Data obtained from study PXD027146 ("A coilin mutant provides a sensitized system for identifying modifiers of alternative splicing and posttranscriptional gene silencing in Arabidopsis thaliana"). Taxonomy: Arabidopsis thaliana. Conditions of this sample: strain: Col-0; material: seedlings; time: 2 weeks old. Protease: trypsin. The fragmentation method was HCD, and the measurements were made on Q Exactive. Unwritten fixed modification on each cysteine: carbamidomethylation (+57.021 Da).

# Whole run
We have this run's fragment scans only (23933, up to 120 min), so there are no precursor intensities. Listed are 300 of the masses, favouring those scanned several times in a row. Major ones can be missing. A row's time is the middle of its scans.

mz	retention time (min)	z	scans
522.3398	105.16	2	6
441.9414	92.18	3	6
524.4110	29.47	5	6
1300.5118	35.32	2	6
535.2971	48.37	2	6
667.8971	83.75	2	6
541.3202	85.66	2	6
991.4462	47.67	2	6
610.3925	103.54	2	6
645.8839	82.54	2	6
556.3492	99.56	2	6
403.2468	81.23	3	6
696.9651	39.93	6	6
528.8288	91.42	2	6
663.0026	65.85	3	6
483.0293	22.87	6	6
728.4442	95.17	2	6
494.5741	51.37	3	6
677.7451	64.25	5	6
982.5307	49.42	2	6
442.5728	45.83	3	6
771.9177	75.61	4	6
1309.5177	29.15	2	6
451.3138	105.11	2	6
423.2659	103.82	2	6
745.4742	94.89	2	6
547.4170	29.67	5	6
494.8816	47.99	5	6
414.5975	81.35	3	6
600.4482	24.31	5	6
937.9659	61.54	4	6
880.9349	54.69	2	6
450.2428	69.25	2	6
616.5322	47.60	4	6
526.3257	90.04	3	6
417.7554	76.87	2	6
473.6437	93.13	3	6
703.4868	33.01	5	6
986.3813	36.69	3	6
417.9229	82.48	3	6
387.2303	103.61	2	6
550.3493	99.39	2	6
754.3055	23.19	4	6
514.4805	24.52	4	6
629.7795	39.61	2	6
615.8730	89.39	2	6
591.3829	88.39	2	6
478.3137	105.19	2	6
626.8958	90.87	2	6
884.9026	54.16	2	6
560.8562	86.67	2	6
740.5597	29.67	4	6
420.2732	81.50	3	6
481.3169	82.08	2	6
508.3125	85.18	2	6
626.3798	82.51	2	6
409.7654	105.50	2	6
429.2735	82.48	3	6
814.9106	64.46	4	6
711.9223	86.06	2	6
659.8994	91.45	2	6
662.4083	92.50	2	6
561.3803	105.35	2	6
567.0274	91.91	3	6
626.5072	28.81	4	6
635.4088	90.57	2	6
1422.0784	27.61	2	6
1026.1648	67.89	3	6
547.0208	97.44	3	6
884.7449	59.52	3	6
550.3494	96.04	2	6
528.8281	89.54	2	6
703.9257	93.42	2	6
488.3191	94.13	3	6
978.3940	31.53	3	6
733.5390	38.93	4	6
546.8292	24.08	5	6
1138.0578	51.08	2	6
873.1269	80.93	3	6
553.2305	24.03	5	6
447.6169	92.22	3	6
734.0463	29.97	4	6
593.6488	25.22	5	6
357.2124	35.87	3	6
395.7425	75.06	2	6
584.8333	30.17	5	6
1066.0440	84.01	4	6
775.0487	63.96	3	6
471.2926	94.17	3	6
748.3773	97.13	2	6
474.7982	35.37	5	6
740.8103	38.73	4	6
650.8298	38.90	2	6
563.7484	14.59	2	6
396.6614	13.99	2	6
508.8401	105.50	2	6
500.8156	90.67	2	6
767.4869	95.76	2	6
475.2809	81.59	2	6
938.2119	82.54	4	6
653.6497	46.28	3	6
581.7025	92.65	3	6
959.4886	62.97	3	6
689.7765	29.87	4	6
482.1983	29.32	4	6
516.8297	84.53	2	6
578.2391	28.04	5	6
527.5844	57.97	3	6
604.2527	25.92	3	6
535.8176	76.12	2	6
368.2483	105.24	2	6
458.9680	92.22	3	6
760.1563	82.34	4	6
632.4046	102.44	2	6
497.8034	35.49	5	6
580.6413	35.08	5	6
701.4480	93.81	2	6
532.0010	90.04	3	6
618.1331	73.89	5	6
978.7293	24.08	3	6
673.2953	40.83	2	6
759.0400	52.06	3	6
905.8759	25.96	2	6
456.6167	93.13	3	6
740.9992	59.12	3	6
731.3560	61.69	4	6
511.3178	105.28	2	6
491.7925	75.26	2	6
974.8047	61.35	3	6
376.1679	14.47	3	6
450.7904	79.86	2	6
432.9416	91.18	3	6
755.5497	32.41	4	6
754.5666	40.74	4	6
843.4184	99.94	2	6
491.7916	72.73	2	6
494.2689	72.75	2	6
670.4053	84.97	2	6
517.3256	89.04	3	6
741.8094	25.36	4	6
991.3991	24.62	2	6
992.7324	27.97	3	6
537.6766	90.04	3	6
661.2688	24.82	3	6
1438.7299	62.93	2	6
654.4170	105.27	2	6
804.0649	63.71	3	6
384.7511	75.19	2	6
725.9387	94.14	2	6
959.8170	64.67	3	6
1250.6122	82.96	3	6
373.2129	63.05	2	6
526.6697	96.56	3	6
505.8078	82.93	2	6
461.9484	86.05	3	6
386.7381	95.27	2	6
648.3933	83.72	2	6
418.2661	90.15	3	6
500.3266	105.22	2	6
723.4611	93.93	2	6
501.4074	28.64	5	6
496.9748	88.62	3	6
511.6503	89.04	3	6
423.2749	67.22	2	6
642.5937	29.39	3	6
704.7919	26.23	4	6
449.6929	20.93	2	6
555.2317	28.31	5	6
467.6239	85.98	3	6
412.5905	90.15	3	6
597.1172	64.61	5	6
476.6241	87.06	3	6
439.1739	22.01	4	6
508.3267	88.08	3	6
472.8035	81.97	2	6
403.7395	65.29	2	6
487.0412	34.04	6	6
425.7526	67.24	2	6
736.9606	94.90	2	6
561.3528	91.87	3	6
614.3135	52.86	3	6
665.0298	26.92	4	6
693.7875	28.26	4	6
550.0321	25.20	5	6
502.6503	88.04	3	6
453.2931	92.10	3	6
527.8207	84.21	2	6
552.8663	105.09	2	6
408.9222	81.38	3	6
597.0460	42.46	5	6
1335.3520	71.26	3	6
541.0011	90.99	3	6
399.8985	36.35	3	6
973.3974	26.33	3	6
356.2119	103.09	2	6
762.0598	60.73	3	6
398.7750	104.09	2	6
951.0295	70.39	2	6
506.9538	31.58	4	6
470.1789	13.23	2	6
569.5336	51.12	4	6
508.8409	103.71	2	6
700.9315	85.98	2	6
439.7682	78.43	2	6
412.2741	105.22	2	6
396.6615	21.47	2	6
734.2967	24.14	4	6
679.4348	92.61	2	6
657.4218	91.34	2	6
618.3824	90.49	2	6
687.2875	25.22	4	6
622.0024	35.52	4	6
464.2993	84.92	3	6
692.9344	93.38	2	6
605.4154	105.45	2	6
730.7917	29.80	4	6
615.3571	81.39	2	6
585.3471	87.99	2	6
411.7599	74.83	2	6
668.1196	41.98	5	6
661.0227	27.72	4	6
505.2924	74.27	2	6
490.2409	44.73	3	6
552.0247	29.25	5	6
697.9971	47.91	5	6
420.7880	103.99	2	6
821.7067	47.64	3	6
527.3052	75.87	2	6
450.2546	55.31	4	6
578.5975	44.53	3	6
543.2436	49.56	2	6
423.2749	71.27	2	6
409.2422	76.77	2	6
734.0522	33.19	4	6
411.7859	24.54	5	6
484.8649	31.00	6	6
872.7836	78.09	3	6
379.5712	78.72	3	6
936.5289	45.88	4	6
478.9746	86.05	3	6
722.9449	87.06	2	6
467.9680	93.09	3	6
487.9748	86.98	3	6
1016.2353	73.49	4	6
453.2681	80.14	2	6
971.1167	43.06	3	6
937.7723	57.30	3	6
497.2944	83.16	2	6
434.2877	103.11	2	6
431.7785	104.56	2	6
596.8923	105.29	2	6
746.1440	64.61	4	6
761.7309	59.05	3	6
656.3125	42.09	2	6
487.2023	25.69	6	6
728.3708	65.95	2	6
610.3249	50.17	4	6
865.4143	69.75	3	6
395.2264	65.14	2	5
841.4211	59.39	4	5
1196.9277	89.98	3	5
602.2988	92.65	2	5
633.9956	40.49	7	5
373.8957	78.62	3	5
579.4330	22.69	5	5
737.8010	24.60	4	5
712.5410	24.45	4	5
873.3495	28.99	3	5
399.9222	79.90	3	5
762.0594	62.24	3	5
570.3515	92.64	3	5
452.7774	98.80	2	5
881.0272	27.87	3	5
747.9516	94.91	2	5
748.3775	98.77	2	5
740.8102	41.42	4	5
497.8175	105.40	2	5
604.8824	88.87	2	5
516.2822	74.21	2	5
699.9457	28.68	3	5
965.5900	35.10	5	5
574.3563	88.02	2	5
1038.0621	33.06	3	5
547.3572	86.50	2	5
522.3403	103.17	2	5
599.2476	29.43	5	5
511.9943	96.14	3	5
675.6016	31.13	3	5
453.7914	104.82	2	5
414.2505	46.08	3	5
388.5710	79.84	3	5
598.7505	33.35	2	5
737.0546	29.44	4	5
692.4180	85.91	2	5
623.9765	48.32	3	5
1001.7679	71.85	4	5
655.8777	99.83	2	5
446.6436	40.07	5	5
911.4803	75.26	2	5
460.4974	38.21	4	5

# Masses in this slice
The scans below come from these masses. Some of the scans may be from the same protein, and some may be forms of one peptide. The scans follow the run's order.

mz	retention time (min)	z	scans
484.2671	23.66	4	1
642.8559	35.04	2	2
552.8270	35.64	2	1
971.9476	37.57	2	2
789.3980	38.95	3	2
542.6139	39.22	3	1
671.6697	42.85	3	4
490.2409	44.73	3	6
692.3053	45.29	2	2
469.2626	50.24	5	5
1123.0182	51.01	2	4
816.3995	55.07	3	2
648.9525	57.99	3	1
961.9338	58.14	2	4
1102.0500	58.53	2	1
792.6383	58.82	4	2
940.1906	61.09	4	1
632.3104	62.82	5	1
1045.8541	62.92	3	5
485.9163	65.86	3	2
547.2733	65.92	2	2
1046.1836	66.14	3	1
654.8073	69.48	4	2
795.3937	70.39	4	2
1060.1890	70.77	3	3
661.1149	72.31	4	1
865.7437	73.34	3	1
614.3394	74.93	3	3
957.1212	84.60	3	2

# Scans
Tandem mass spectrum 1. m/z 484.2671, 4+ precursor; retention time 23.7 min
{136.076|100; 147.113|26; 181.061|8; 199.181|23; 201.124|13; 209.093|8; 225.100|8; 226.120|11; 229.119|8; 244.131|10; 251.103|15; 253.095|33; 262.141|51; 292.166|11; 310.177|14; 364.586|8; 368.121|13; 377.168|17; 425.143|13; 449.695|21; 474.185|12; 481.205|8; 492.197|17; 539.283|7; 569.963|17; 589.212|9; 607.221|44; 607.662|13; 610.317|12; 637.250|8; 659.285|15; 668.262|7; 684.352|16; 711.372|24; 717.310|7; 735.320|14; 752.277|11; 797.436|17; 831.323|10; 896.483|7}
Interpretation: LLLRGQNDQGKTATQYK (confidence 99%)
Fragment matches: immonium Y at 136.076, y1 at 147.113, a2 at 199.181, y2-H2O at 292.166, y2 at 310.177, y4 at 539.283, y15^3+ at 569.963, y16^3+ at 607.662, y5 at 610.317, y6 at 711.372, y8 at 896.483

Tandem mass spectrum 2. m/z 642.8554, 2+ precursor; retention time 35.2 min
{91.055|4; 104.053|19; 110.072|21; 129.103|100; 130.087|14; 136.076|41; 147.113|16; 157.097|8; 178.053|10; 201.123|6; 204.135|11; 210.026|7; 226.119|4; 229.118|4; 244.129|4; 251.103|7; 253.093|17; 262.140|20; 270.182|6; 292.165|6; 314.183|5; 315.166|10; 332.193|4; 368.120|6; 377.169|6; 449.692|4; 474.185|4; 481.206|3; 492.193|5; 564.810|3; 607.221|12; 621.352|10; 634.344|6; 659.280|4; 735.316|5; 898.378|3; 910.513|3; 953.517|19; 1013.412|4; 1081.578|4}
Interpretation: (+43.01)-LLLRGQNDQGK (confidence 90%)
Fragment matches: a1 at 129.103, y1-NH3 at 130.087, y1 at 147.113, b1 at 157.097, y2 at 204.135, b2 at 270.182, y3-H2O at 314.183, y3-NH3 at 315.166, y3 at 332.193, y10^2+ at 564.810, precursor-NH3^2+ at 634.344, b8 at 953.517, b9 at 1081.578

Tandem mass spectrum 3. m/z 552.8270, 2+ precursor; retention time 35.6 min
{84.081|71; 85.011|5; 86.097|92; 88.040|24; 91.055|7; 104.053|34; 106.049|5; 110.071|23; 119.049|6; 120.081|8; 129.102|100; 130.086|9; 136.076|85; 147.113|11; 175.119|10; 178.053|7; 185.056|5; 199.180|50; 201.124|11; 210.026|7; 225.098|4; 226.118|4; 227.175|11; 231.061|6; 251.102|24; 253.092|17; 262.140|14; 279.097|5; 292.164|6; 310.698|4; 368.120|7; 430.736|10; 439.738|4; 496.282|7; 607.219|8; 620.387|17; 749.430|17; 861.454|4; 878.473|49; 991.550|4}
Interpretation: LIEEGFKIR (confidence 90%)
Fragment matches: immonium K-NH3 at 84.081, immonium L/I at 86.097, immonium F at 120.081, y1 at 175.119, a2 at 199.180, b2 at 227.175, y5^2+ at 310.698, y7-H2O^2+ at 430.736, y7^2+ at 439.738, y8^2+ at 496.282, y5 at 620.387, y6 at 749.430, y7-NH3 at 861.454, y7 at 878.473, y8 at 991.550

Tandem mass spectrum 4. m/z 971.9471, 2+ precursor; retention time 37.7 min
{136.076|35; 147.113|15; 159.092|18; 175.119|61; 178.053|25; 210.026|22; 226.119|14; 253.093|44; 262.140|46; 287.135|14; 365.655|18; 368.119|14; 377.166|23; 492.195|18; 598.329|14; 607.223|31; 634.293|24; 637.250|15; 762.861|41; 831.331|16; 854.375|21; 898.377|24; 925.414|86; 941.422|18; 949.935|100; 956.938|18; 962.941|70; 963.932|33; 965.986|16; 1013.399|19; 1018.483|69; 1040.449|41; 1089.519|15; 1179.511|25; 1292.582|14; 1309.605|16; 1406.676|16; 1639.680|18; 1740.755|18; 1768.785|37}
Interpretation: TSTETNLRDAGYSGWER (confidence 90%)
Fragment matches: immonium Y at 136.076, immonium W at 159.092, y1 at 175.119, a3 at 262.140, y2-NH3 at 287.135, y5 at 634.293, y13^2+ at 762.861, y7 at 854.375, y8 at 925.414, precursor-H2O^2+ at 962.941, b9 at 1018.483, y9 at 1040.449, b10 at 1089.519, y10-NH3 at 1179.511, b12-NH3 at 1292.582, b12 at 1309.605, b16 at 1768.785

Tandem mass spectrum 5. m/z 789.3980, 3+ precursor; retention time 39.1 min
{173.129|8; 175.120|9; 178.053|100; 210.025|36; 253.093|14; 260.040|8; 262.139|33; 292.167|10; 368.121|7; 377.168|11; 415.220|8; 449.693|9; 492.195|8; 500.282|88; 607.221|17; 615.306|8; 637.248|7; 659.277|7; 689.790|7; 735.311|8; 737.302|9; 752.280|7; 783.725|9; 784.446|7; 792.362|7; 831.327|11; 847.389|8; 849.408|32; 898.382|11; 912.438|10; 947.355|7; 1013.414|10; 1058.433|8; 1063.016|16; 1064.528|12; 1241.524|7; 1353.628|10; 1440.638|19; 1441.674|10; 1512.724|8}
Interpretation: KITAELQAASSSDSKSFDPVER (confidence 90%)
Fragment matches: y1 at 175.120, internal ITAE at 415.220, y4 at 500.282, y5 at 615.306, precursor-NH3^3+ at 783.725, b7 at 784.446, y16-NH3^2+ at 847.389, y7 at 849.408, y17^2+ at 912.438, y20^2+ at 1063.016, y9 at 1064.528, y12 at 1353.628, y13 at 1440.638

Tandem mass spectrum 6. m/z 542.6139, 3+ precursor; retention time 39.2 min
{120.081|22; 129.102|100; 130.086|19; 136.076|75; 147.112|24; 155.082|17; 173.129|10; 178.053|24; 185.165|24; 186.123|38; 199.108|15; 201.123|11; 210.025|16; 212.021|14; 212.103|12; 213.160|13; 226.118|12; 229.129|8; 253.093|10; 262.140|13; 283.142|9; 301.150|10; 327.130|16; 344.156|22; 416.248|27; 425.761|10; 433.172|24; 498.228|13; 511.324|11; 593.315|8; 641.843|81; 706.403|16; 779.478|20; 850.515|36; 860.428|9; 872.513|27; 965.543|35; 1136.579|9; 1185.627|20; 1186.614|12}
Interpretation: (+43.01)-GKDPGYDASLRLYK (confidence 85%) or other (confidence 15%)
Fragment matches: y1-H2O at 129.102, y1-NH3 at 130.086, immonium Y at 136.076, y1 at 147.112, internal PG at 155.082, internal SL-CO at 173.129, internal SL at 201.123, b2-NH3 at 212.103, b2 at 229.129, b3-NH3 at 327.130, b3 at 344.156, y7^2+ at 425.761, internal DPGY at 433.172, b5 at 498.228, y10^2+ at 593.315, y11^2+ at 641.843, y6 at 779.478, y7 at 850.515, y8 at 965.543, y10 at 1185.627

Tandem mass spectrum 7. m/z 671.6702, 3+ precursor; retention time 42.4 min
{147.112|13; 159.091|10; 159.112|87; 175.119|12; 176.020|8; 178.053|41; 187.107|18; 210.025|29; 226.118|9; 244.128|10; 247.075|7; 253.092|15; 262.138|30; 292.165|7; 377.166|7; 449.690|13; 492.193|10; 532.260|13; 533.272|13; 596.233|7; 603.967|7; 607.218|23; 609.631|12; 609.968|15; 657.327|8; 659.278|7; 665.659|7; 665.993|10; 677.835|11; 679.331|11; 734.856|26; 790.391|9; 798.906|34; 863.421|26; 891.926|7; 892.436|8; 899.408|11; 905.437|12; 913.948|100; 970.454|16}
Interpretation: SVTEKNLRDAGYFGWNR (confidence 99%)
Fragment matches: immonium W at 159.091, a2 at 159.112, y1 at 175.119, b2 at 187.107, y4 at 532.260, y15^3+ at 609.631, y15^3+ isotope at 609.968, precursor-H2O^3+ at 665.659, precursor-NH3^3+ at 665.993, y11^2+ at 677.835, y5 at 679.331, y12^2+ at 734.856, y13-NH3^2+ at 790.391, y13^2+ at 798.906, y14^2+ at 863.421, y7 at 899.408, y15-NH3^2+ at 905.437, y15^2+ at 913.948, y8 at 970.454

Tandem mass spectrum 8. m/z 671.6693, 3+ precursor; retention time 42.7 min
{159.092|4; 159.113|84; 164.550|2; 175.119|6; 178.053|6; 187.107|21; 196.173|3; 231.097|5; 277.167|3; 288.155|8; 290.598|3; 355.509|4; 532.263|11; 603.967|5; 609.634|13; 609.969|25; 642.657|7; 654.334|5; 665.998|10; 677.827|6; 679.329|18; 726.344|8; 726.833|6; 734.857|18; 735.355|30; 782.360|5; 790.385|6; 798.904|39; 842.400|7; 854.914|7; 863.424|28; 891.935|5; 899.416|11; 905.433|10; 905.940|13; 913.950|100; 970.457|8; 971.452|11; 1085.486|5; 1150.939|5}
Same precursor as scan 7 and at about the same time. The peaks in common include scan 7's y7, y8, y11^2+, y12^2+, y13^2+, y14^2+, y15^2+ and y15^3+.
Interpretation: SVTEKNLRDAGYFGWNR (confidence 99%)
Fragment matches: immonium W at 159.092, a2 at 159.113, y1 at 175.119, b2 at 187.107, internal TE at 231.097, b3 at 288.155, y4 at 532.263, y15^3+ at 609.634, y15^3+ isotope at 609.969, y16^3+ at 642.657, precursor-NH3^3+ at 665.998, y11^2+ at 677.827, y5 at 679.329, y12-NH3^2+ at 726.344, y12^2+ at 734.857, y12^2+ isotope at 735.355, y13-NH3^2+ at 790.385, y13^2+ at 798.904, y6 at 842.400, y14-NH3^2+ at 854.914, y14^2+ at 863.424, y7 at 899.416, y15-NH3^2+ at 905.433, y15-NH3^2+ isotope at 905.940, y15^2+ at 913.950, y8 at 970.457, y9 at 1085.486

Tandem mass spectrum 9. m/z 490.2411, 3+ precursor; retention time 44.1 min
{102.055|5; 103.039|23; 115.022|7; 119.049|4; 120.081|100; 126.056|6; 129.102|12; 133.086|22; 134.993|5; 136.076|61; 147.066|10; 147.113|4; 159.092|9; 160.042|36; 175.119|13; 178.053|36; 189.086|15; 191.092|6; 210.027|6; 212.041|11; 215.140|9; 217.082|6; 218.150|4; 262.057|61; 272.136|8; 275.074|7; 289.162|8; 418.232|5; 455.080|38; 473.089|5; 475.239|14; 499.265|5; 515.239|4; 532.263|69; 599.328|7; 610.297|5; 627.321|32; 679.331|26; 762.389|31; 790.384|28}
Relative to scan 8, the neutral mass is about 544.28 Da lighter. The peaks in common include scan 8's y1, y4 and y5.
Interpretation: NLRDAGYFGWNR (confidence 99%)
Fragment matches: immonium F at 120.081, immonium Y at 136.076, immonium W at 159.092, y1 at 175.119, y2-NH3 at 272.136, y2 at 289.162, y3 at 475.239, b4 at 499.265, y4-NH3 at 515.239, y4 at 532.263, a6 at 599.328, b6-NH3 at 610.297, b6 at 627.321, y5 at 679.331, a7 at 762.389, b7 at 790.384

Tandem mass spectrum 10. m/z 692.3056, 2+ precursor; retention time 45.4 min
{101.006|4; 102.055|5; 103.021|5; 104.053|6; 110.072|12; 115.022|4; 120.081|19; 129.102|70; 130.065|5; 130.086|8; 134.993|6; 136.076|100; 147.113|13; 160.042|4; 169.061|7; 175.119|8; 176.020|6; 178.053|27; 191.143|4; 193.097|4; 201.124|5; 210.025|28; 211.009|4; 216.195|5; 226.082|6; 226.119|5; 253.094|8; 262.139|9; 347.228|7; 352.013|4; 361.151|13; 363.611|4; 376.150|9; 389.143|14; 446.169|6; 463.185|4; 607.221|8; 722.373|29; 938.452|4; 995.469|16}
Interpretation: AN(-17.03)GYGSEPYDSIK (confidence 70%) or other (confidence 30%)
Fragment matches: immonium E at 102.055, y1-H2O at 129.102, y1-NH3 at 130.086, immonium Y at 136.076, y1 at 147.113, b2 at 169.061, internal SI at 201.124, b3 at 226.082, y3 at 347.228, a4 at 361.151, internal PYD at 376.150, b4 at 389.143, b5 at 446.169, internal PYDS at 463.185, y6 at 722.373, y8 at 938.452, y9 at 995.469

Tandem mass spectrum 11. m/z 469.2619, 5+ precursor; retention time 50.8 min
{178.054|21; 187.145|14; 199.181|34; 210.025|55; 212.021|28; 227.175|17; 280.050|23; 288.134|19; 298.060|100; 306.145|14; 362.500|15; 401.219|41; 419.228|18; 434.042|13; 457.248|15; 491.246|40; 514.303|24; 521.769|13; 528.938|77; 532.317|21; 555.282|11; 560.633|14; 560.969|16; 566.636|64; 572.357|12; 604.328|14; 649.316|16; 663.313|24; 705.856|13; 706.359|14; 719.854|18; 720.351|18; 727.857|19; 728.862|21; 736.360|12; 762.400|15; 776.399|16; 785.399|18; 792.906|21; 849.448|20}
Interpretation: LGFTIILLTGRDEGHRSVTEK (confidence 90%)
Fragment matches: internal II-CO at 199.181, internal II at 227.175, internal GFT-H2O at 288.134, internal GFT at 306.145, b4-H2O at 401.219, b4 at 419.228, y8^2+ at 457.248, y13^3+ at 491.246, b5-H2O at 514.303, y9^2+ at 521.769, y14^3+ at 528.938, b5 at 532.317, y15^3+ at 566.636, y16^3+ at 604.328, y13-NH3^2+ at 727.857, y13^2+ at 736.360, y14^2+ at 792.906, y15^2+ at 849.448

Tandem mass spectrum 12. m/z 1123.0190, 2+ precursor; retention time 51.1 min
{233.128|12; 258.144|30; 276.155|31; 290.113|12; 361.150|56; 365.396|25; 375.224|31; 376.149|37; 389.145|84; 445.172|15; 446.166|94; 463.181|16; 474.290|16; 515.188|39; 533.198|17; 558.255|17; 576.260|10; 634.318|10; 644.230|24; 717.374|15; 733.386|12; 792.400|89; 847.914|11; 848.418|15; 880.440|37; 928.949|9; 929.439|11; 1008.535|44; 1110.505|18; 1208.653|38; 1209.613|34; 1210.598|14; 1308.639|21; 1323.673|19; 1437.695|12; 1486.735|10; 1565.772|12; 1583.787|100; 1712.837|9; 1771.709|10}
Interpretation: AN(-17.03)GYGSEPYDSIKYNEVVEK (confidence 70%) or other (confidence 30%)
Fragment matches: y2-H2O at 258.144, y2 at 276.155, a4 at 361.150, y3 at 375.224, internal PYD at 376.149, b4 at 389.145, b5 at 446.166, internal PYDS at 463.181, y4 at 474.290, b6-H2O at 515.188, b6 at 533.198, b7-H2O at 644.230, y6 at 717.374, y13^2+ at 792.400, y14-H2O^2+ at 847.914, y14-H2O^2+ isotope at 848.418, y7 at 880.440, y16^2+ at 928.949, y8 at 1008.535, y10 at 1208.653, y11 at 1323.673, y12 at 1486.735, y13-H2O at 1565.772, y13 at 1583.787, y14 at 1712.837

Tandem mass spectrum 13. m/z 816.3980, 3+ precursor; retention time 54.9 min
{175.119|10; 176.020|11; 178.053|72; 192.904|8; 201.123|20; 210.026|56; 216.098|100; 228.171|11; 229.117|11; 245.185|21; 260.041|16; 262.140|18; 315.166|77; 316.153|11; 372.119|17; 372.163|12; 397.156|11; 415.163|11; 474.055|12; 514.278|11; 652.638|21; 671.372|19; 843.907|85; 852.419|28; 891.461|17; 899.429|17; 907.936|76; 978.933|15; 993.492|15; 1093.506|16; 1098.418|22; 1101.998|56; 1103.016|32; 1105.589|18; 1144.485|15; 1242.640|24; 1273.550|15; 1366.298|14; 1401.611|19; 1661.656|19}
Interpretation: SQVVKEGYTIHGNTGDQWSDLL (confidence 90%)
Fragment matches: internal DL-CO at 201.123, b2 at 216.098, internal VK at 228.171, internal DL at 229.117, y2 at 245.185, b3 at 315.166, b6 at 671.372, b16^2+ at 843.907, b8 at 891.461, b17-NH3^2+ at 899.429, b17^2+ at 907.936, b20^2+ at 1101.998, b10 at 1105.589, b11 at 1242.640

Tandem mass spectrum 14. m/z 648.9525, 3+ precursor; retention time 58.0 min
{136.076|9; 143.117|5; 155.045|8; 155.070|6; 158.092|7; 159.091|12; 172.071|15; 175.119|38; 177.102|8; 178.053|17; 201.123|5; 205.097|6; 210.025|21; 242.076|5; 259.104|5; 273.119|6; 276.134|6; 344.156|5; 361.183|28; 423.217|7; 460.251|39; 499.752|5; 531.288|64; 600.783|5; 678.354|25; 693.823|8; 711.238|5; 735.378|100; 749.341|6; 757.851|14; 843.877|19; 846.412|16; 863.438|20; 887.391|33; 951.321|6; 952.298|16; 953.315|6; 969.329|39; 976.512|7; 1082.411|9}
Interpretation: GNSGDQWSDLQGFAVADR + a sodium ion in place of a proton (+21.982 Da) (site open) (confidence 90%)
Fragment matches: b2-NH3 at 155.045, y1-NH3 at 158.092, immonium W at 159.091, b2 at 172.071, y1 at 175.119, internal GF-CO at 177.102, internal GF at 205.097, b3-NH3 at 242.076, b3 at 259.104, y2-NH3 at 273.119, internal GFA at 276.134, y3-NH3 at 344.156, y3 at 361.183, y8-H2O^2+ at 423.217, y4 at 460.251, y5 at 531.288, y11^2+ at 600.783, y6 at 678.354, y12^2+ at 693.823, y7 at 735.378, y13-NH3^2+ at 749.341, y13^2+ at 757.851, y15^2+ at 843.877, y8-NH3 at 846.412, y8 at 863.438, y16^2+ at 887.391, b9-H2O at 951.321, b9-NH3 at 952.298, b9 at 969.329, y9 at 976.512, b10 at 1082.411

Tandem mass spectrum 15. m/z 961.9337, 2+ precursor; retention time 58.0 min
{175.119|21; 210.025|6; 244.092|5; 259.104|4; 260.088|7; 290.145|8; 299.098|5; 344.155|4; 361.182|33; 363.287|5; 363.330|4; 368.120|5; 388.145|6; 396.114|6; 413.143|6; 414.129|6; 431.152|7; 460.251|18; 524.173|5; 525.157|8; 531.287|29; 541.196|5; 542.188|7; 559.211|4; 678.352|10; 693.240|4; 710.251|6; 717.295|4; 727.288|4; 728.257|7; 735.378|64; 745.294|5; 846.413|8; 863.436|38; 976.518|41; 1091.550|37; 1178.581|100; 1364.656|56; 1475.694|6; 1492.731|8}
Relative to scan 14, the neutral mass is about 21.98 Da lighter. The peaks in common include that scan's y1, y3, y4, y5, y6, y7, y8 and y9.
Interpretation: GNSGDQWSDLQGFAVADR (confidence 99%)
Fragment matches: y1 at 175.119, internal DQ at 244.092, b3 at 259.104, internal SGD at 260.088, y2 at 290.145, b4-NH3 at 299.098, y3-NH3 at 344.155, y3 at 361.182, internal SGDQ at 388.145, b5-H2O at 413.143, b5-NH3 at 414.129, b5 at 431.152, y4 at 460.251, y5 at 531.287, b6-H2O at 541.196, b6-NH3 at 542.188, b6 at 559.211, y6 at 678.352, a7 at 717.295, b7-H2O at 727.288, b7-NH3 at 728.257, y7 at 735.378, b7 at 745.294, y8-NH3 at 846.413, y8 at 863.436, y9 at 976.518, y10 at 1091.550, y11 at 1178.581, y12 at 1364.656, y13-NH3 at 1475.694, y13 at 1492.731

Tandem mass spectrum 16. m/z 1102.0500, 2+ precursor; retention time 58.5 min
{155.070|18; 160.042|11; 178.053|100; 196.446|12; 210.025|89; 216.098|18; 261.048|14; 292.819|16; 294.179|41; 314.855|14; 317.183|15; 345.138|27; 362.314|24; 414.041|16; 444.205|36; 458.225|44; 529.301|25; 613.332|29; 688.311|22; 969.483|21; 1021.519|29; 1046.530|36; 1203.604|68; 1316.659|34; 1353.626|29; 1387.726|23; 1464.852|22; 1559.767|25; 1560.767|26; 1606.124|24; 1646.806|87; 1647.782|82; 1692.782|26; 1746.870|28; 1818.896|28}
Interpretation: ISQEVSGDALGEEFKGYVFK (confidence 45%) or LSQEVSGDALGEEFKGYVFK (confidence 45%)
Leucine and isoleucine cannot be told apart here.
Fragment matches under the best match: y2 at 294.179, internal SQE at 345.138, internal SQEV at 444.205, b4 at 458.225, y5 at 613.332, y10 at 1203.604, y12 at 1387.726, y14 at 1559.767, y14 isotope at 1560.767, y15 at 1646.806, b16 at 1647.782

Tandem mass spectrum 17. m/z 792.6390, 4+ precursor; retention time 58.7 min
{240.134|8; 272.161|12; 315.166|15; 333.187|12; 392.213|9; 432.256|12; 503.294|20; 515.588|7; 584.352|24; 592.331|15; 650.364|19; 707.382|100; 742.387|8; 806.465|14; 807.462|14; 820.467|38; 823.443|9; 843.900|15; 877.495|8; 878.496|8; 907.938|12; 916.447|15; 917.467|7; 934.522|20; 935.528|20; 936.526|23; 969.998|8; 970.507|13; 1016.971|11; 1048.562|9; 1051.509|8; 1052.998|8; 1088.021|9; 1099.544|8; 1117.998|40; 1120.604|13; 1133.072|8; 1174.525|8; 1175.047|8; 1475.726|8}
Interpretation: SQVVKEGYTIHGNTGDQW(+31.99)SDLLGFAVASR (confidence 40%) or other (confidence 60%)
Fragment matches: b3 at 315.166, y3 at 333.187, y4 at 432.256, y5 at 503.294, y6 at 650.364, y7 at 707.382, y8 at 820.467, b16^2+ at 843.900, b17^2+ at 907.938, b18^2+ at 1016.971, b20^2+ at 1117.998

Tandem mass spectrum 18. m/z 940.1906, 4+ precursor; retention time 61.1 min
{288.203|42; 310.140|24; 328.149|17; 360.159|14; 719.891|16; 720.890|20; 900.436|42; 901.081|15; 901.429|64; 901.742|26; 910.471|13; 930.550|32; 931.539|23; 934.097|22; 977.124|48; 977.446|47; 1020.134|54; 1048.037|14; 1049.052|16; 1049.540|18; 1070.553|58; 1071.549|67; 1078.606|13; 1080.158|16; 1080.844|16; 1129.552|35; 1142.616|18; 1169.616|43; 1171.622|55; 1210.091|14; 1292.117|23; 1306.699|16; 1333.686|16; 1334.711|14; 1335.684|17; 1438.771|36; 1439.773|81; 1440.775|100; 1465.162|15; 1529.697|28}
Interpretation: LMDVHGDYSAEDVGVKVDRPADEMAVEEPTEIIGA (confidence 60%) or other (confidence 40%)
Fragment matches: b3 at 360.159, b25^3+ at 901.081, b26^3+ at 934.097, b27^3+ at 977.124, b28^3+ at 1020.134, b27^2+ at 1465.162, b28^2+ at 1529.697

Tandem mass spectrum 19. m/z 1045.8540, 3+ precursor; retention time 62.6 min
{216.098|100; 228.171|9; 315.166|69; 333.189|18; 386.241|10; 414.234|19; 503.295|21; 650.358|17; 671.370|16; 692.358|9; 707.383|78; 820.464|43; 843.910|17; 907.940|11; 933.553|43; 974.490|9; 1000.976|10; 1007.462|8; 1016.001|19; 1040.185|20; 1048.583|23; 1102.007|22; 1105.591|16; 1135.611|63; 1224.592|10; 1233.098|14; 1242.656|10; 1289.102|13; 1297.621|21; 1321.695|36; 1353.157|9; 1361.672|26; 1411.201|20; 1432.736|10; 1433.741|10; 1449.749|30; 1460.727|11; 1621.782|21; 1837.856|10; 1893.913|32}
Against scan 13, this peptide measures about 688.37 Da heavier. The peaks in common include scan 13's b2, b3, b6, b10, b11, b16^2+, b17^2+ and b20^2+. Moved by the same mass: that scan's y2 to 933.553 (y9 here).
Interpretation: SQVVKEGYTIHGNTGDQWSDLLGFAVASR (confidence 99%)
Fragment matches: b2 at 216.098, internal VK at 228.171, b3 at 315.166, y3 at 333.189, a4 at 386.241, b4 at 414.234, y5 at 503.295, y6 at 650.358, b6 at 671.370, y7 at 707.383, y8 at 820.464, b16^2+ at 843.910, b17^2+ at 907.940, y9 at 933.553, b9-H2O at 974.490, b18^2+ at 1000.976, precursor-NH3^3+ at 1040.185, y10 at 1048.583, b20^2+ at 1102.007, b10 at 1105.591, y11 at 1135.611, y23-NH3^2+ at 1224.592, y23^2+ at 1233.098, b11 at 1242.656, y24-NH3^2+ at 1289.102, y24^2+ at 1297.621, y12 at 1321.695, y25-NH3^2+ at 1353.157, y25^2+ at 1361.672, y26^2+ at 1411.201, y13-NH3 at 1432.736, y13-NH3 isotope at 1433.741, y13 at 1449.749, y27^2+ at 1460.727, y15 at 1621.782, y18 at 1893.913

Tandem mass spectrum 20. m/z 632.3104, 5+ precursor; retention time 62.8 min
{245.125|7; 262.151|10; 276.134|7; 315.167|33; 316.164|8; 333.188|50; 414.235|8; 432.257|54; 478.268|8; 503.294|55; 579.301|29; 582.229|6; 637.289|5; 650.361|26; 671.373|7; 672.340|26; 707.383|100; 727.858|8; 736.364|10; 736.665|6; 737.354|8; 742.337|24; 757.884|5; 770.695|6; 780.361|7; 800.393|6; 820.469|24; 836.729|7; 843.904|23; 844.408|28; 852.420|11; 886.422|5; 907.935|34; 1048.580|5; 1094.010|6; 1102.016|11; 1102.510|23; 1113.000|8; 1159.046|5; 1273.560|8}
Against scan 19, the neutral mass is about 21.98 Da heavier. Shared peaks include scan 19's b6, b16^2+, b17^2+, y3, y5, y6, y7 and y8. Moved by the same mass, divided by the ion's charge: scan 19's b20^2+ to 1113.000.
Interpretation: SQVVKEGYTIHGNTGDQWSDLLGFAVASR with a sodium ion in place of a proton (+21.982 Da); the site is not settled (confidence 90%)
Fragment matches: y2-NH3 at 245.125, y2 at 262.151, internal GFA at 276.134, b3 at 315.167, y3-NH3 at 316.164, y3 at 333.188, b4 at 414.235, y4 at 432.257, y5 at 503.294, y11^2+ at 579.301, y6 at 650.361, b6 at 671.373, y12^2+ at 672.340, y7 at 707.383, y13-NH3^2+ at 727.858, y13^2+ at 736.364, b20^3+ at 742.337, b14^2+ at 757.884, y8 at 820.469, b23^3+ at 836.729, b16^2+ at 843.904, b16^2+ isotope at 844.408, b17^2+ at 907.935, b20^2+ at 1113.000

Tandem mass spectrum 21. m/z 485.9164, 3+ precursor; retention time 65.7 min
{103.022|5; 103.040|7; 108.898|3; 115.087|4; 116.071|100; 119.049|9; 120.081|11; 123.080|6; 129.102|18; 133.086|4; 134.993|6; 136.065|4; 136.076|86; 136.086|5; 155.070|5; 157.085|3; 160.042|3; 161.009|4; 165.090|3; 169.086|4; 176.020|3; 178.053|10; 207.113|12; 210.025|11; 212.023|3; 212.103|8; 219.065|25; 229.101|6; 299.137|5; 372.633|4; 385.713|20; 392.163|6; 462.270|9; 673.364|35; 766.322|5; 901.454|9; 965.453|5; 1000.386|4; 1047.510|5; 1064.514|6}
Interpretation: SFKVPNPMYYIP (confidence 99%)
Fragment matches: y1 at 116.071, immonium F at 120.081, immonium Y at 136.076, a2 at 207.113, internal PN at 212.103, internal PM at 229.101, b7^2+ at 385.713, internal PMY at 392.163, b4 at 462.270, b6 at 673.364, internal PNPMYY at 766.322, b8 at 901.454, b9-NH3 at 1047.510, b9 at 1064.514

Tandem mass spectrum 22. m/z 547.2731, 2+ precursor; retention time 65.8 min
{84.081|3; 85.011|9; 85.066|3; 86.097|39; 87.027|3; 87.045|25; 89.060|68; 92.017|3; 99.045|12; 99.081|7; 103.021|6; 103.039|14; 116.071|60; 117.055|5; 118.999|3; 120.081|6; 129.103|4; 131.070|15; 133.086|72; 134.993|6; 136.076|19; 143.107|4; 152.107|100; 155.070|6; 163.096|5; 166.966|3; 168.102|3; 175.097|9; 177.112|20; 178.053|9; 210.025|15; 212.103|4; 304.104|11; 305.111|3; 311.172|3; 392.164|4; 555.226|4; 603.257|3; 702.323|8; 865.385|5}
Relative to scan 21, this peptide measures about 362.20 Da lighter. Shared peaks include scan 21's y1. Moved by the same mass: scan 21's b6 to 311.172 (b3 here), b9 to 702.323 (b6 here).
Interpretation: VPNPMYYIP (confidence 98%)
Fragment matches: immonium L/I at 86.097, y1 at 116.071, immonium Y at 136.076, b3 at 311.172, internal PMY at 392.164, internal PMYY at 555.226, internal PNPMY at 603.257, b6 at 702.323, b7 at 865.385

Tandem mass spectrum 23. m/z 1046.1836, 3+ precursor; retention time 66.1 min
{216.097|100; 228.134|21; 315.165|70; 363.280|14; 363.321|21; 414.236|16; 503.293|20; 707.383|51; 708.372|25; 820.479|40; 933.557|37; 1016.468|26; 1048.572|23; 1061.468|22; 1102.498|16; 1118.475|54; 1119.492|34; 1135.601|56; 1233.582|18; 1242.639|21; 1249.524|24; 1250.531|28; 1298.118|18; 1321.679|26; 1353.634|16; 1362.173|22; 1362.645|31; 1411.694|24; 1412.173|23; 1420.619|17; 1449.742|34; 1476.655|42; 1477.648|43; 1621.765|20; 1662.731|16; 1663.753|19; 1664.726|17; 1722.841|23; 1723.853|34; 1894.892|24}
Relative to scan 19, this peptide measures about 0.99 Da heavier. The peaks in common include that scan's y7, y8, y9, y10, y11, y12, y13 and y15. Shifted by that mass, divided by the ion's charge: that scan's b20^2+ to 1102.498, y18 to 1894.892, y23^2+ to 1233.582, y24^2+ to 1298.118, y25^2+ to 1362.173.
Interpretation: SQVVKEGYTIHGN(+0.98)TGDQWSDLLGFAVASR (confidence 90%)
Fragment matches: b2 at 216.097, internal QV at 228.134, b3 at 315.165, b4 at 414.236, y5 at 503.293, y7 at 707.383, y8 at 820.479, y9 at 933.557, y19^2+ at 1016.468, y10 at 1048.572, b20^2+ at 1102.498, y11 at 1135.601, y23^2+ at 1233.582, b11 at 1242.639, y24^2+ at 1298.118, y12 at 1321.679, y25-NH3^2+ at 1353.634, y25^2+ at 1362.173, y26^2+ at 1411.694, y13 at 1449.742, y15 at 1621.765, y16 at 1722.841, y16 isotope at 1723.853, y18 at 1894.892

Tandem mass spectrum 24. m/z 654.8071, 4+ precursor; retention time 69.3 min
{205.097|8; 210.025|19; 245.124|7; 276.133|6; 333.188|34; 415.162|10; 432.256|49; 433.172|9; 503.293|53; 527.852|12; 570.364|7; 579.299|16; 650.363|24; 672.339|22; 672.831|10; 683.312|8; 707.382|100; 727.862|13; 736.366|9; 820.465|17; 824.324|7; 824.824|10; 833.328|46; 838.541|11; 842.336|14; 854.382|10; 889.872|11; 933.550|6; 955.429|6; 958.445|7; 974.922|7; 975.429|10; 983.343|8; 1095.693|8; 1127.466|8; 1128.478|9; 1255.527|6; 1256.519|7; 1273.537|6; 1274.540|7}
Interpretation: EGYTIHGNTGDQWSDLLGFAVASR, carrying a sodium ion in place of a proton (+21.982 Da) at an undetermined site (confidence 40%) or other (confidence 60%)
Fragment matches: internal GF at 205.097, y2-NH3 at 245.124, internal GFA at 276.133, y3 at 333.188, y4 at 432.256, b4-H2O at 433.172, y5 at 503.293, y11^2+ at 579.299, y6 at 650.363, y12^2+ at 672.339, b6-H2O at 683.312, y7 at 707.382, y13-NH3^2+ at 727.862, y13^2+ at 736.366, y8 at 820.465, b15-H2O^2+ at 833.328, b15^2+ at 842.336, b8-H2O at 854.382, b16-H2O^2+ at 889.872, y9 at 933.550, y18^2+ at 958.445, b18-H2O^2+ at 974.922, b18-H2O^2+ isotope at 975.429, b11-H2O at 1127.466, b11-H2O isotope at 1128.478, b12-H2O at 1255.527, b12-NH3 at 1256.519, b12 at 1273.537, b12 isotope at 1274.540

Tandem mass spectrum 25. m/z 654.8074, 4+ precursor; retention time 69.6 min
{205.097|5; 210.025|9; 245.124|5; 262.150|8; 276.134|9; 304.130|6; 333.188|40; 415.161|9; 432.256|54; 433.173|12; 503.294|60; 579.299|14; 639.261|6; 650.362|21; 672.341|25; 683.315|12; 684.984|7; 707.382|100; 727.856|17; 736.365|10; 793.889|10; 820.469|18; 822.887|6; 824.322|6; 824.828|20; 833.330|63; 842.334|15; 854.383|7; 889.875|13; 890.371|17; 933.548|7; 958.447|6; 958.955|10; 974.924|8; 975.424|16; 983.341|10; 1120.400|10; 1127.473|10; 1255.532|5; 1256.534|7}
Relative to scan 20, the neutral mass is about 541.32 Da lighter. The peaks in common include that scan's y4, y5, y6, y7, y8, y11^2+, y12^2+ and y13^2+. Moved by the same mass, divided by the ion's charge: scan 20's b20^2+ to 842.334 (b15^2+ here).
Interpretation: EGYTIHGNTGDQWSDLLGFAVASR with a sodium ion in place of a proton (+21.982 Da) (unlocalised) (confidence 90%)
Fragment matches: internal GF at 205.097, y2-NH3 at 245.124, y2 at 262.150, internal GFA at 276.134, y3 at 333.188, y4 at 432.256, b4-H2O at 433.173, y5 at 503.294, y11^2+ at 579.299, y6 at 650.362, y12^2+ at 672.341, b6-H2O at 683.315, y19^3+ at 684.984, y7 at 707.382, y13-NH3^2+ at 727.856, y13^2+ at 736.365, y14^2+ at 793.889, y8 at 820.469, b15-H2O^2+ at 833.330, b15^2+ at 842.334, b8-H2O at 854.383, b16-H2O^2+ at 889.875, b16-NH3^2+ at 890.371, y9 at 933.548, y18^2+ at 958.447, y18^2+ isotope at 958.955, b18-H2O^2+ at 974.924, b18-NH3^2+ at 975.424, b11-H2O at 1127.473, b12-H2O at 1255.532, b12-H2O isotope at 1256.534

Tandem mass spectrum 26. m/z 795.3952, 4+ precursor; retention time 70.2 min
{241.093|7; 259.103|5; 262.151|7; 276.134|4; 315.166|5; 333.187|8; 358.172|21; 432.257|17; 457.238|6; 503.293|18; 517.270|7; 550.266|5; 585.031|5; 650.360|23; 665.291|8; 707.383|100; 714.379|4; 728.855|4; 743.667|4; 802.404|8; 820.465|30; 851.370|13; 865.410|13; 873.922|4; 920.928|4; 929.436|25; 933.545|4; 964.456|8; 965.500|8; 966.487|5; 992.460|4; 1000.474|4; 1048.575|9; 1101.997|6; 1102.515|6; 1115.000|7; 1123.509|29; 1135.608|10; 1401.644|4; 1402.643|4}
Relative to scan 19, this peptide measures about 43.01 Da heavier. Recurring here: scan 19's y3, y5, y6, y7, y8, y9, y10 and y11. Moved by the same mass, divided by the ion's charge: scan 19's b2 to 259.103, b3 to 358.172, b4 to 457.238, b6 to 714.379, b16^2+ to 865.410.
Interpretation: (+43.01)-SQVVKEGYTIHGNTGDQWSDLLGFAVASR (confidence 85%) or other (confidence 15%)
Fragment matches: b2-H2O at 241.093, b2 at 259.103, y2 at 262.151, internal GFA at 276.134, internal KEG at 315.166, y3 at 333.187, b3 at 358.172, y4 at 432.257, b4 at 457.238, y5 at 503.293, y6 at 650.360, y7 at 707.383, b6 at 714.379, b13^2+ at 728.855, y8 at 820.465, b16^2+ at 865.410, b17-NH3^2+ at 920.928, b17^2+ at 929.436, y9 at 933.545, y10 at 1048.575, b20-NH3^2+ at 1115.000, b20^2+ at 1123.509, y11 at 1135.608

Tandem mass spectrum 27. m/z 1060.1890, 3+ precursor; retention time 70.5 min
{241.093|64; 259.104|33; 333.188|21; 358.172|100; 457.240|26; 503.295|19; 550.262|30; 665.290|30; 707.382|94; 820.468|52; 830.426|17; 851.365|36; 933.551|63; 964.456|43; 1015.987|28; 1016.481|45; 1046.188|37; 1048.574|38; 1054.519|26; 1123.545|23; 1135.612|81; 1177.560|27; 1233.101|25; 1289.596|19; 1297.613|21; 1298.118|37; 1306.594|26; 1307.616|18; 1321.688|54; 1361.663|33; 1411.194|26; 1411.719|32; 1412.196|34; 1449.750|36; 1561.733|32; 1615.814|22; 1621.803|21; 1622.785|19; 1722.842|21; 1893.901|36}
Same neutral mass as scan 26, in a different charge state and at about the same time. The peaks in common include that scan's b4, y3, y5, y7, y8, y9, y10 and y11.
Interpretation: (+43.01)-SQVVKEGYTIHGNTGDQWSDLLGFAVASR (confidence 85%) or other (confidence 15%)
Fragment matches: b2-H2O at 241.093, b2 at 259.104, y3 at 333.188, b3 at 358.172, b4 at 457.240, y5 at 503.295, y7 at 707.382, y8 at 820.468, y9 at 933.551, y19^2+ at 1015.987, y19^2+ isotope at 1016.481, y10 at 1048.574, precursor-NH3^3+ at 1054.519, y11 at 1135.612, y23^2+ at 1233.101, y24^2+ at 1297.613, y24^2+ isotope at 1298.118, y12 at 1321.688, y25^2+ at 1361.663, y26^2+ at 1411.194, y13 at 1449.750, y15 at 1621.803, y16 at 1722.842, y18 at 1893.901

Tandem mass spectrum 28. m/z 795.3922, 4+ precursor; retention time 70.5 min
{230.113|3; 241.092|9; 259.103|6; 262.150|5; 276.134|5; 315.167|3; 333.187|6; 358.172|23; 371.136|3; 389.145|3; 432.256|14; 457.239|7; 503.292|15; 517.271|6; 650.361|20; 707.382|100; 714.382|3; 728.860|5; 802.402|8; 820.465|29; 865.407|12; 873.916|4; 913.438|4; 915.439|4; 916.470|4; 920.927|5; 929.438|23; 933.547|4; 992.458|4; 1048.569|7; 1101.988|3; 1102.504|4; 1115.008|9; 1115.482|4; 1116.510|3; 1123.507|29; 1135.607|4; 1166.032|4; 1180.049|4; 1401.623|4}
Same neutral mass as scan 27, in a different charge state and at about the same time. Shared peaks include scan 27's b4, y3, y5, y7, y8, y9, y10 and y11.
Interpretation: (+43.01)-SQVVKEGYTIHGNTGDQWSDLLGFAVASR (confidence 85%) or other (confidence 15%)
Fragment matches: b2-H2O at 241.092, b2 at 259.103, y2 at 262.150, internal GFA at 276.134, internal KEG at 315.167, y3 at 333.187, b3 at 358.172, internal WSD-H2O at 371.136, internal WSD at 389.145, y4 at 432.256, b4 at 457.239, y5 at 503.292, y6 at 650.361, y7 at 707.382, b6 at 714.382, b13^2+ at 728.860, y15-H2O^2+ at 802.402, y8 at 820.465, b16^2+ at 865.407, b17-NH3^2+ at 920.927, b17^2+ at 929.438, y9 at 933.547, y10 at 1048.569, b20^2+ at 1123.507, y11 at 1135.607, b21^2+ at 1180.049

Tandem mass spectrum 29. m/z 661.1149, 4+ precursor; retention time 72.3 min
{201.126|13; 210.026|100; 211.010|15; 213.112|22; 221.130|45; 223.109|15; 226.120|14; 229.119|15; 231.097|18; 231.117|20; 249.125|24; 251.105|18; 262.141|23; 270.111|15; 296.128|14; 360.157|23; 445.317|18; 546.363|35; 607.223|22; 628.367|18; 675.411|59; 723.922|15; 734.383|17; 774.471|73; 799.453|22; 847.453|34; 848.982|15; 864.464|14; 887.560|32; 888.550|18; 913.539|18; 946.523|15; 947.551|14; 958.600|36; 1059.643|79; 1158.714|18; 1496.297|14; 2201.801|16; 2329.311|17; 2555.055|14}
Interpretation: FTEIDKLVSYGTEVTAIVETGKIK (confidence 99%)
Fragment matches: internal VT at 201.126, a2 at 221.130, internal SY-CO at 223.109, internal ID at 229.119, internal TE at 231.097, b2-H2O at 231.117, b2 at 249.125, internal SY at 251.105, b3-H2O at 360.157, y4 at 445.317, y5 at 546.363, y6 at 675.411, b6 at 734.383, y7 at 774.471, b7 at 847.453, y8 at 887.560, b8 at 946.523, y9 at 958.600, y10 at 1059.643, y11 at 1158.714

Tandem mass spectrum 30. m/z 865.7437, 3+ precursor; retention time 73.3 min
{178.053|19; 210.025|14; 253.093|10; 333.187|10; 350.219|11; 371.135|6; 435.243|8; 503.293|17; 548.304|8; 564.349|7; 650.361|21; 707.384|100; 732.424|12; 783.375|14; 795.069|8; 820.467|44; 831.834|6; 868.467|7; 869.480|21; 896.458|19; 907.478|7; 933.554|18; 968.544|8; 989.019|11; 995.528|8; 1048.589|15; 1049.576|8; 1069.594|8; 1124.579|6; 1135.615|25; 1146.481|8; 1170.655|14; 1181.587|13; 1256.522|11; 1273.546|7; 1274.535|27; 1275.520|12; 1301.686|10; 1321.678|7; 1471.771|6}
Relative to scan 23, the neutral mass is about 541.32 Da lighter. The peaks in common include scan 23's y5, y7, y8, y9, y10, y11 and y12. Shifted by that mass, divided by the ion's charge: that scan's b20^2+ to 831.834 (b15^2+ here).
Interpretation: EGYTIHGN(+0.98)TGDQWSDLLGFAVASR (confidence 70%) or other (confidence 30%)
Fragment matches: y3 at 333.187, y5 at 503.293, y6 at 650.361, y7 at 707.384, y8 at 820.467, b15^2+ at 831.834, y9 at 933.554, y10 at 1048.589, y11 at 1135.615, b11 at 1146.481, b12-H2O at 1256.522, b12 at 1274.535, y12 at 1321.678

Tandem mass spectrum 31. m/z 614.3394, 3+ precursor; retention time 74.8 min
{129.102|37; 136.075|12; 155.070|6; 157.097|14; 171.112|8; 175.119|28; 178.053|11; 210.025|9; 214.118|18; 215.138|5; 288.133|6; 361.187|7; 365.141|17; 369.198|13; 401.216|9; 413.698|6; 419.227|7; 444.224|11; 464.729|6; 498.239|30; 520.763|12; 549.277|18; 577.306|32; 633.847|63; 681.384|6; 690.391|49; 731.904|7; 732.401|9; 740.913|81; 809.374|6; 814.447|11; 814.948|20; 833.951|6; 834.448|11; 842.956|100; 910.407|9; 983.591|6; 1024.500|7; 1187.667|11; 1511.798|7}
Interpretation: (+43.01)-LGFTIILLTGRDEGHR (confidence 85%) or other (confidence 15%)
Fragment matches: a1 at 129.102, b1 at 157.097, y1 at 175.119, b2 at 214.118, internal TI at 215.138, b3 at 361.187, y3 at 369.198, y7^2+ at 413.698, internal GFTI at 419.227, b4-H2O at 444.224, y4 at 498.239, y9^2+ at 520.763, y10^2+ at 577.306, y11^2+ at 633.847, y12-H2O^2+ at 681.384, y12^2+ at 690.391, y13-H2O^2+ at 731.904, y13-NH3^2+ at 732.401, y13^2+ at 740.913, y14^2+ at 814.447, y14^2+ isotope at 814.948, b15^2+ at 833.951, y15-NH3^2+ at 834.448, y15^2+ at 842.956, y8-NH3 at 910.407

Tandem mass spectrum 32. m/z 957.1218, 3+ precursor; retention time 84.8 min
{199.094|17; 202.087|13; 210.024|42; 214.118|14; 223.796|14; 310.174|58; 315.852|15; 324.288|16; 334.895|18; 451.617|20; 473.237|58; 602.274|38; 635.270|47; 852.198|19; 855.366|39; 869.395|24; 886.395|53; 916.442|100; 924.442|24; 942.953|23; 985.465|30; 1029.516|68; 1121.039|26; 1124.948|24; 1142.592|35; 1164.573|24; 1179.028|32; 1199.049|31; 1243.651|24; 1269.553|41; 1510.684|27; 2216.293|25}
Interpretation: VGGDGKDAWVFDIDETLLSNIEYYK with a sodium ion in place of a proton (+21.982 Da); the site is not settled (confidence 90%)
Fragment matches: b3 at 214.118, y2 at 310.174, y3 at 473.237, y4 at 602.274, b12^2+ at 635.270, b16-H2O^2+ at 855.366, b9-NH3 at 869.395, b9 at 886.395, y7 at 916.442, y15^2+ at 942.953, b10 at 985.465, y8 at 1029.516, y18^2+ at 1121.039, y9 at 1142.592, b22^2+ at 1199.049, y10 at 1243.651, b12 at 1269.553

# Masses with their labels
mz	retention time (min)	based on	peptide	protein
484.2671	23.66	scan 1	LLLRGQNDQGKTATQYK	hypothetical protein (A0A7G2F1H0)
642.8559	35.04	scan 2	(+43.01)-LLLRGQNDQGK	hypothetical protein (A0A7G2F1H0)
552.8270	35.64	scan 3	LIEEGFKIR	hypothetical protein (A0A7G2F1H0)
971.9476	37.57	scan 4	TSTETNLRDAGYSGWER	hypothetical protein (A0A7G2F1H0)
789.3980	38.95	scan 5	KITAELQAASSSDSKSFDPVER	BCA2
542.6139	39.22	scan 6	(+43.01)-GKDPGYDASLRLYK	hypothetical protein (A0A7G2F1H0)
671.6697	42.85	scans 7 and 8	SVTEKNLRDAGYFGWNR	hypothetical protein (A0A7G2F1H0)
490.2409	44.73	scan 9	NLRDAGYFGWNR	hypothetical protein (A0A7G2F1H0)
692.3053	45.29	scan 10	AN(-17.03)GYGSEPYDSIK (uncertain)	hypothetical protein (A0A7G2F1H0), if the peptide is right
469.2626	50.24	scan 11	LGFTIILLTGRDEGHRSVTEK	hypothetical protein (A0A7G2F1H0)
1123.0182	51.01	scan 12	AN(-17.03)GYGSEPYDSIKYNEVVEK (uncertain)	hypothetical protein (A0A7G2F1H0), if the peptide is right
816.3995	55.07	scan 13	SQVVKEGYTIHGNTGDQWSDLL	hypothetical protein (A0A7G2F1H0)
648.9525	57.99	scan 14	GNSGDQWSDLQGFAVADR with a sodium ion in place of a proton (+21.982 Da); the site is not settled	hypothetical protein (A0A7G2F1H0)
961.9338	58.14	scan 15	GNSGDQWSDLQGFAVADR	hypothetical protein (A0A7G2F1H0)
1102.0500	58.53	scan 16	ISQEVSGDALGEEFKGYVFK (I or L uncertain)	RPS6A (or a close relative)
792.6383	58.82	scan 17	SQVVKEGYTIHGNTGDQW(+31.99)SDLLGFAVASR (only a guess)	hypothetical protein (A0A7G2F1H0), if the peptide is right
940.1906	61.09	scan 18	LMDVHGDYSAEDVGVKVDRPADEMAVEEPTEIIGA (uncertain)	RPS3AA, if the peptide is right
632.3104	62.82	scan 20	SQVVKEGYTIHGNTGDQWSDLLGFAVASR and a sodium ion in place of a proton (+21.982 Da), position not fixed by the fragments	hypothetical protein (A0A7G2F1H0)
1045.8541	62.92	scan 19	SQVVKEGYTIHGNTGDQWSDLLGFAVASR	hypothetical protein (A0A7G2F1H0)
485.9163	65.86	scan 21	SFKVPNPMYYIP	hypothetical protein (A0A7G2F1H0)
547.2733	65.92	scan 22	VPNPMYYIP	hypothetical protein (A0A7G2F1H0)
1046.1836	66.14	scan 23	SQVVKEGYTIHGN(+0.98)TGDQWSDLLGFAVASR	hypothetical protein (A0A7G2F1H0)
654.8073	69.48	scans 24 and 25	EGYTIHGNTGDQWSDLLGFAVASR and a sodium ion in place of a proton (+21.982 Da), position not fixed by the fragments	hypothetical protein (A0A7G2F1H0)
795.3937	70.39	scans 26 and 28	(+43.01)-SQVVKEGYTIHGNTGDQWSDLLGFAVASR	hypothetical protein (A0A7G2F1H0)
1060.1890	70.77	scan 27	(+43.01)-SQVVKEGYTIHGNTGDQWSDLLGFAVASR	hypothetical protein (A0A7G2F1H0)
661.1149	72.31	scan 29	FTEIDKLVSYGTEVTAIVETGKIK	hypothetical protein (A0A5S9TFP6)
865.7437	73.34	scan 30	EGYTIHGN(+0.98)TGDQWSDLLGFAVASR (uncertain)	hypothetical protein (A0A7G2F1H0), if the peptide is right
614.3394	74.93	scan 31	(+43.01)-LGFTIILLTGRDEGHR	hypothetical protein (A0A7G2F1H0)
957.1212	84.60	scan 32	VGGDGKDAWVFDIDETLLSNIEYYK and a sodium ion in place of a proton (+21.982 Da), position not fixed by the fragments	hypothetical protein (A0A7G2F1H0)

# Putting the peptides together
- Scans 1, 2, 3, 4, 6, 7, 8, 9, 11, 13, 14, 15, 19, 20, 21, 22, 23, 25, 26, 27, 28, 31 and 32: 16 peptides of hypothetical protein (AT9943_LOCUS17021, A0A7G2F1H0). These scans cover residues 99-123, 144-157, 162-211, 216-244, 423-439 and 463-501 of its 501 residues. Scans 10, 12, 17, 24 and 30 may belong here too.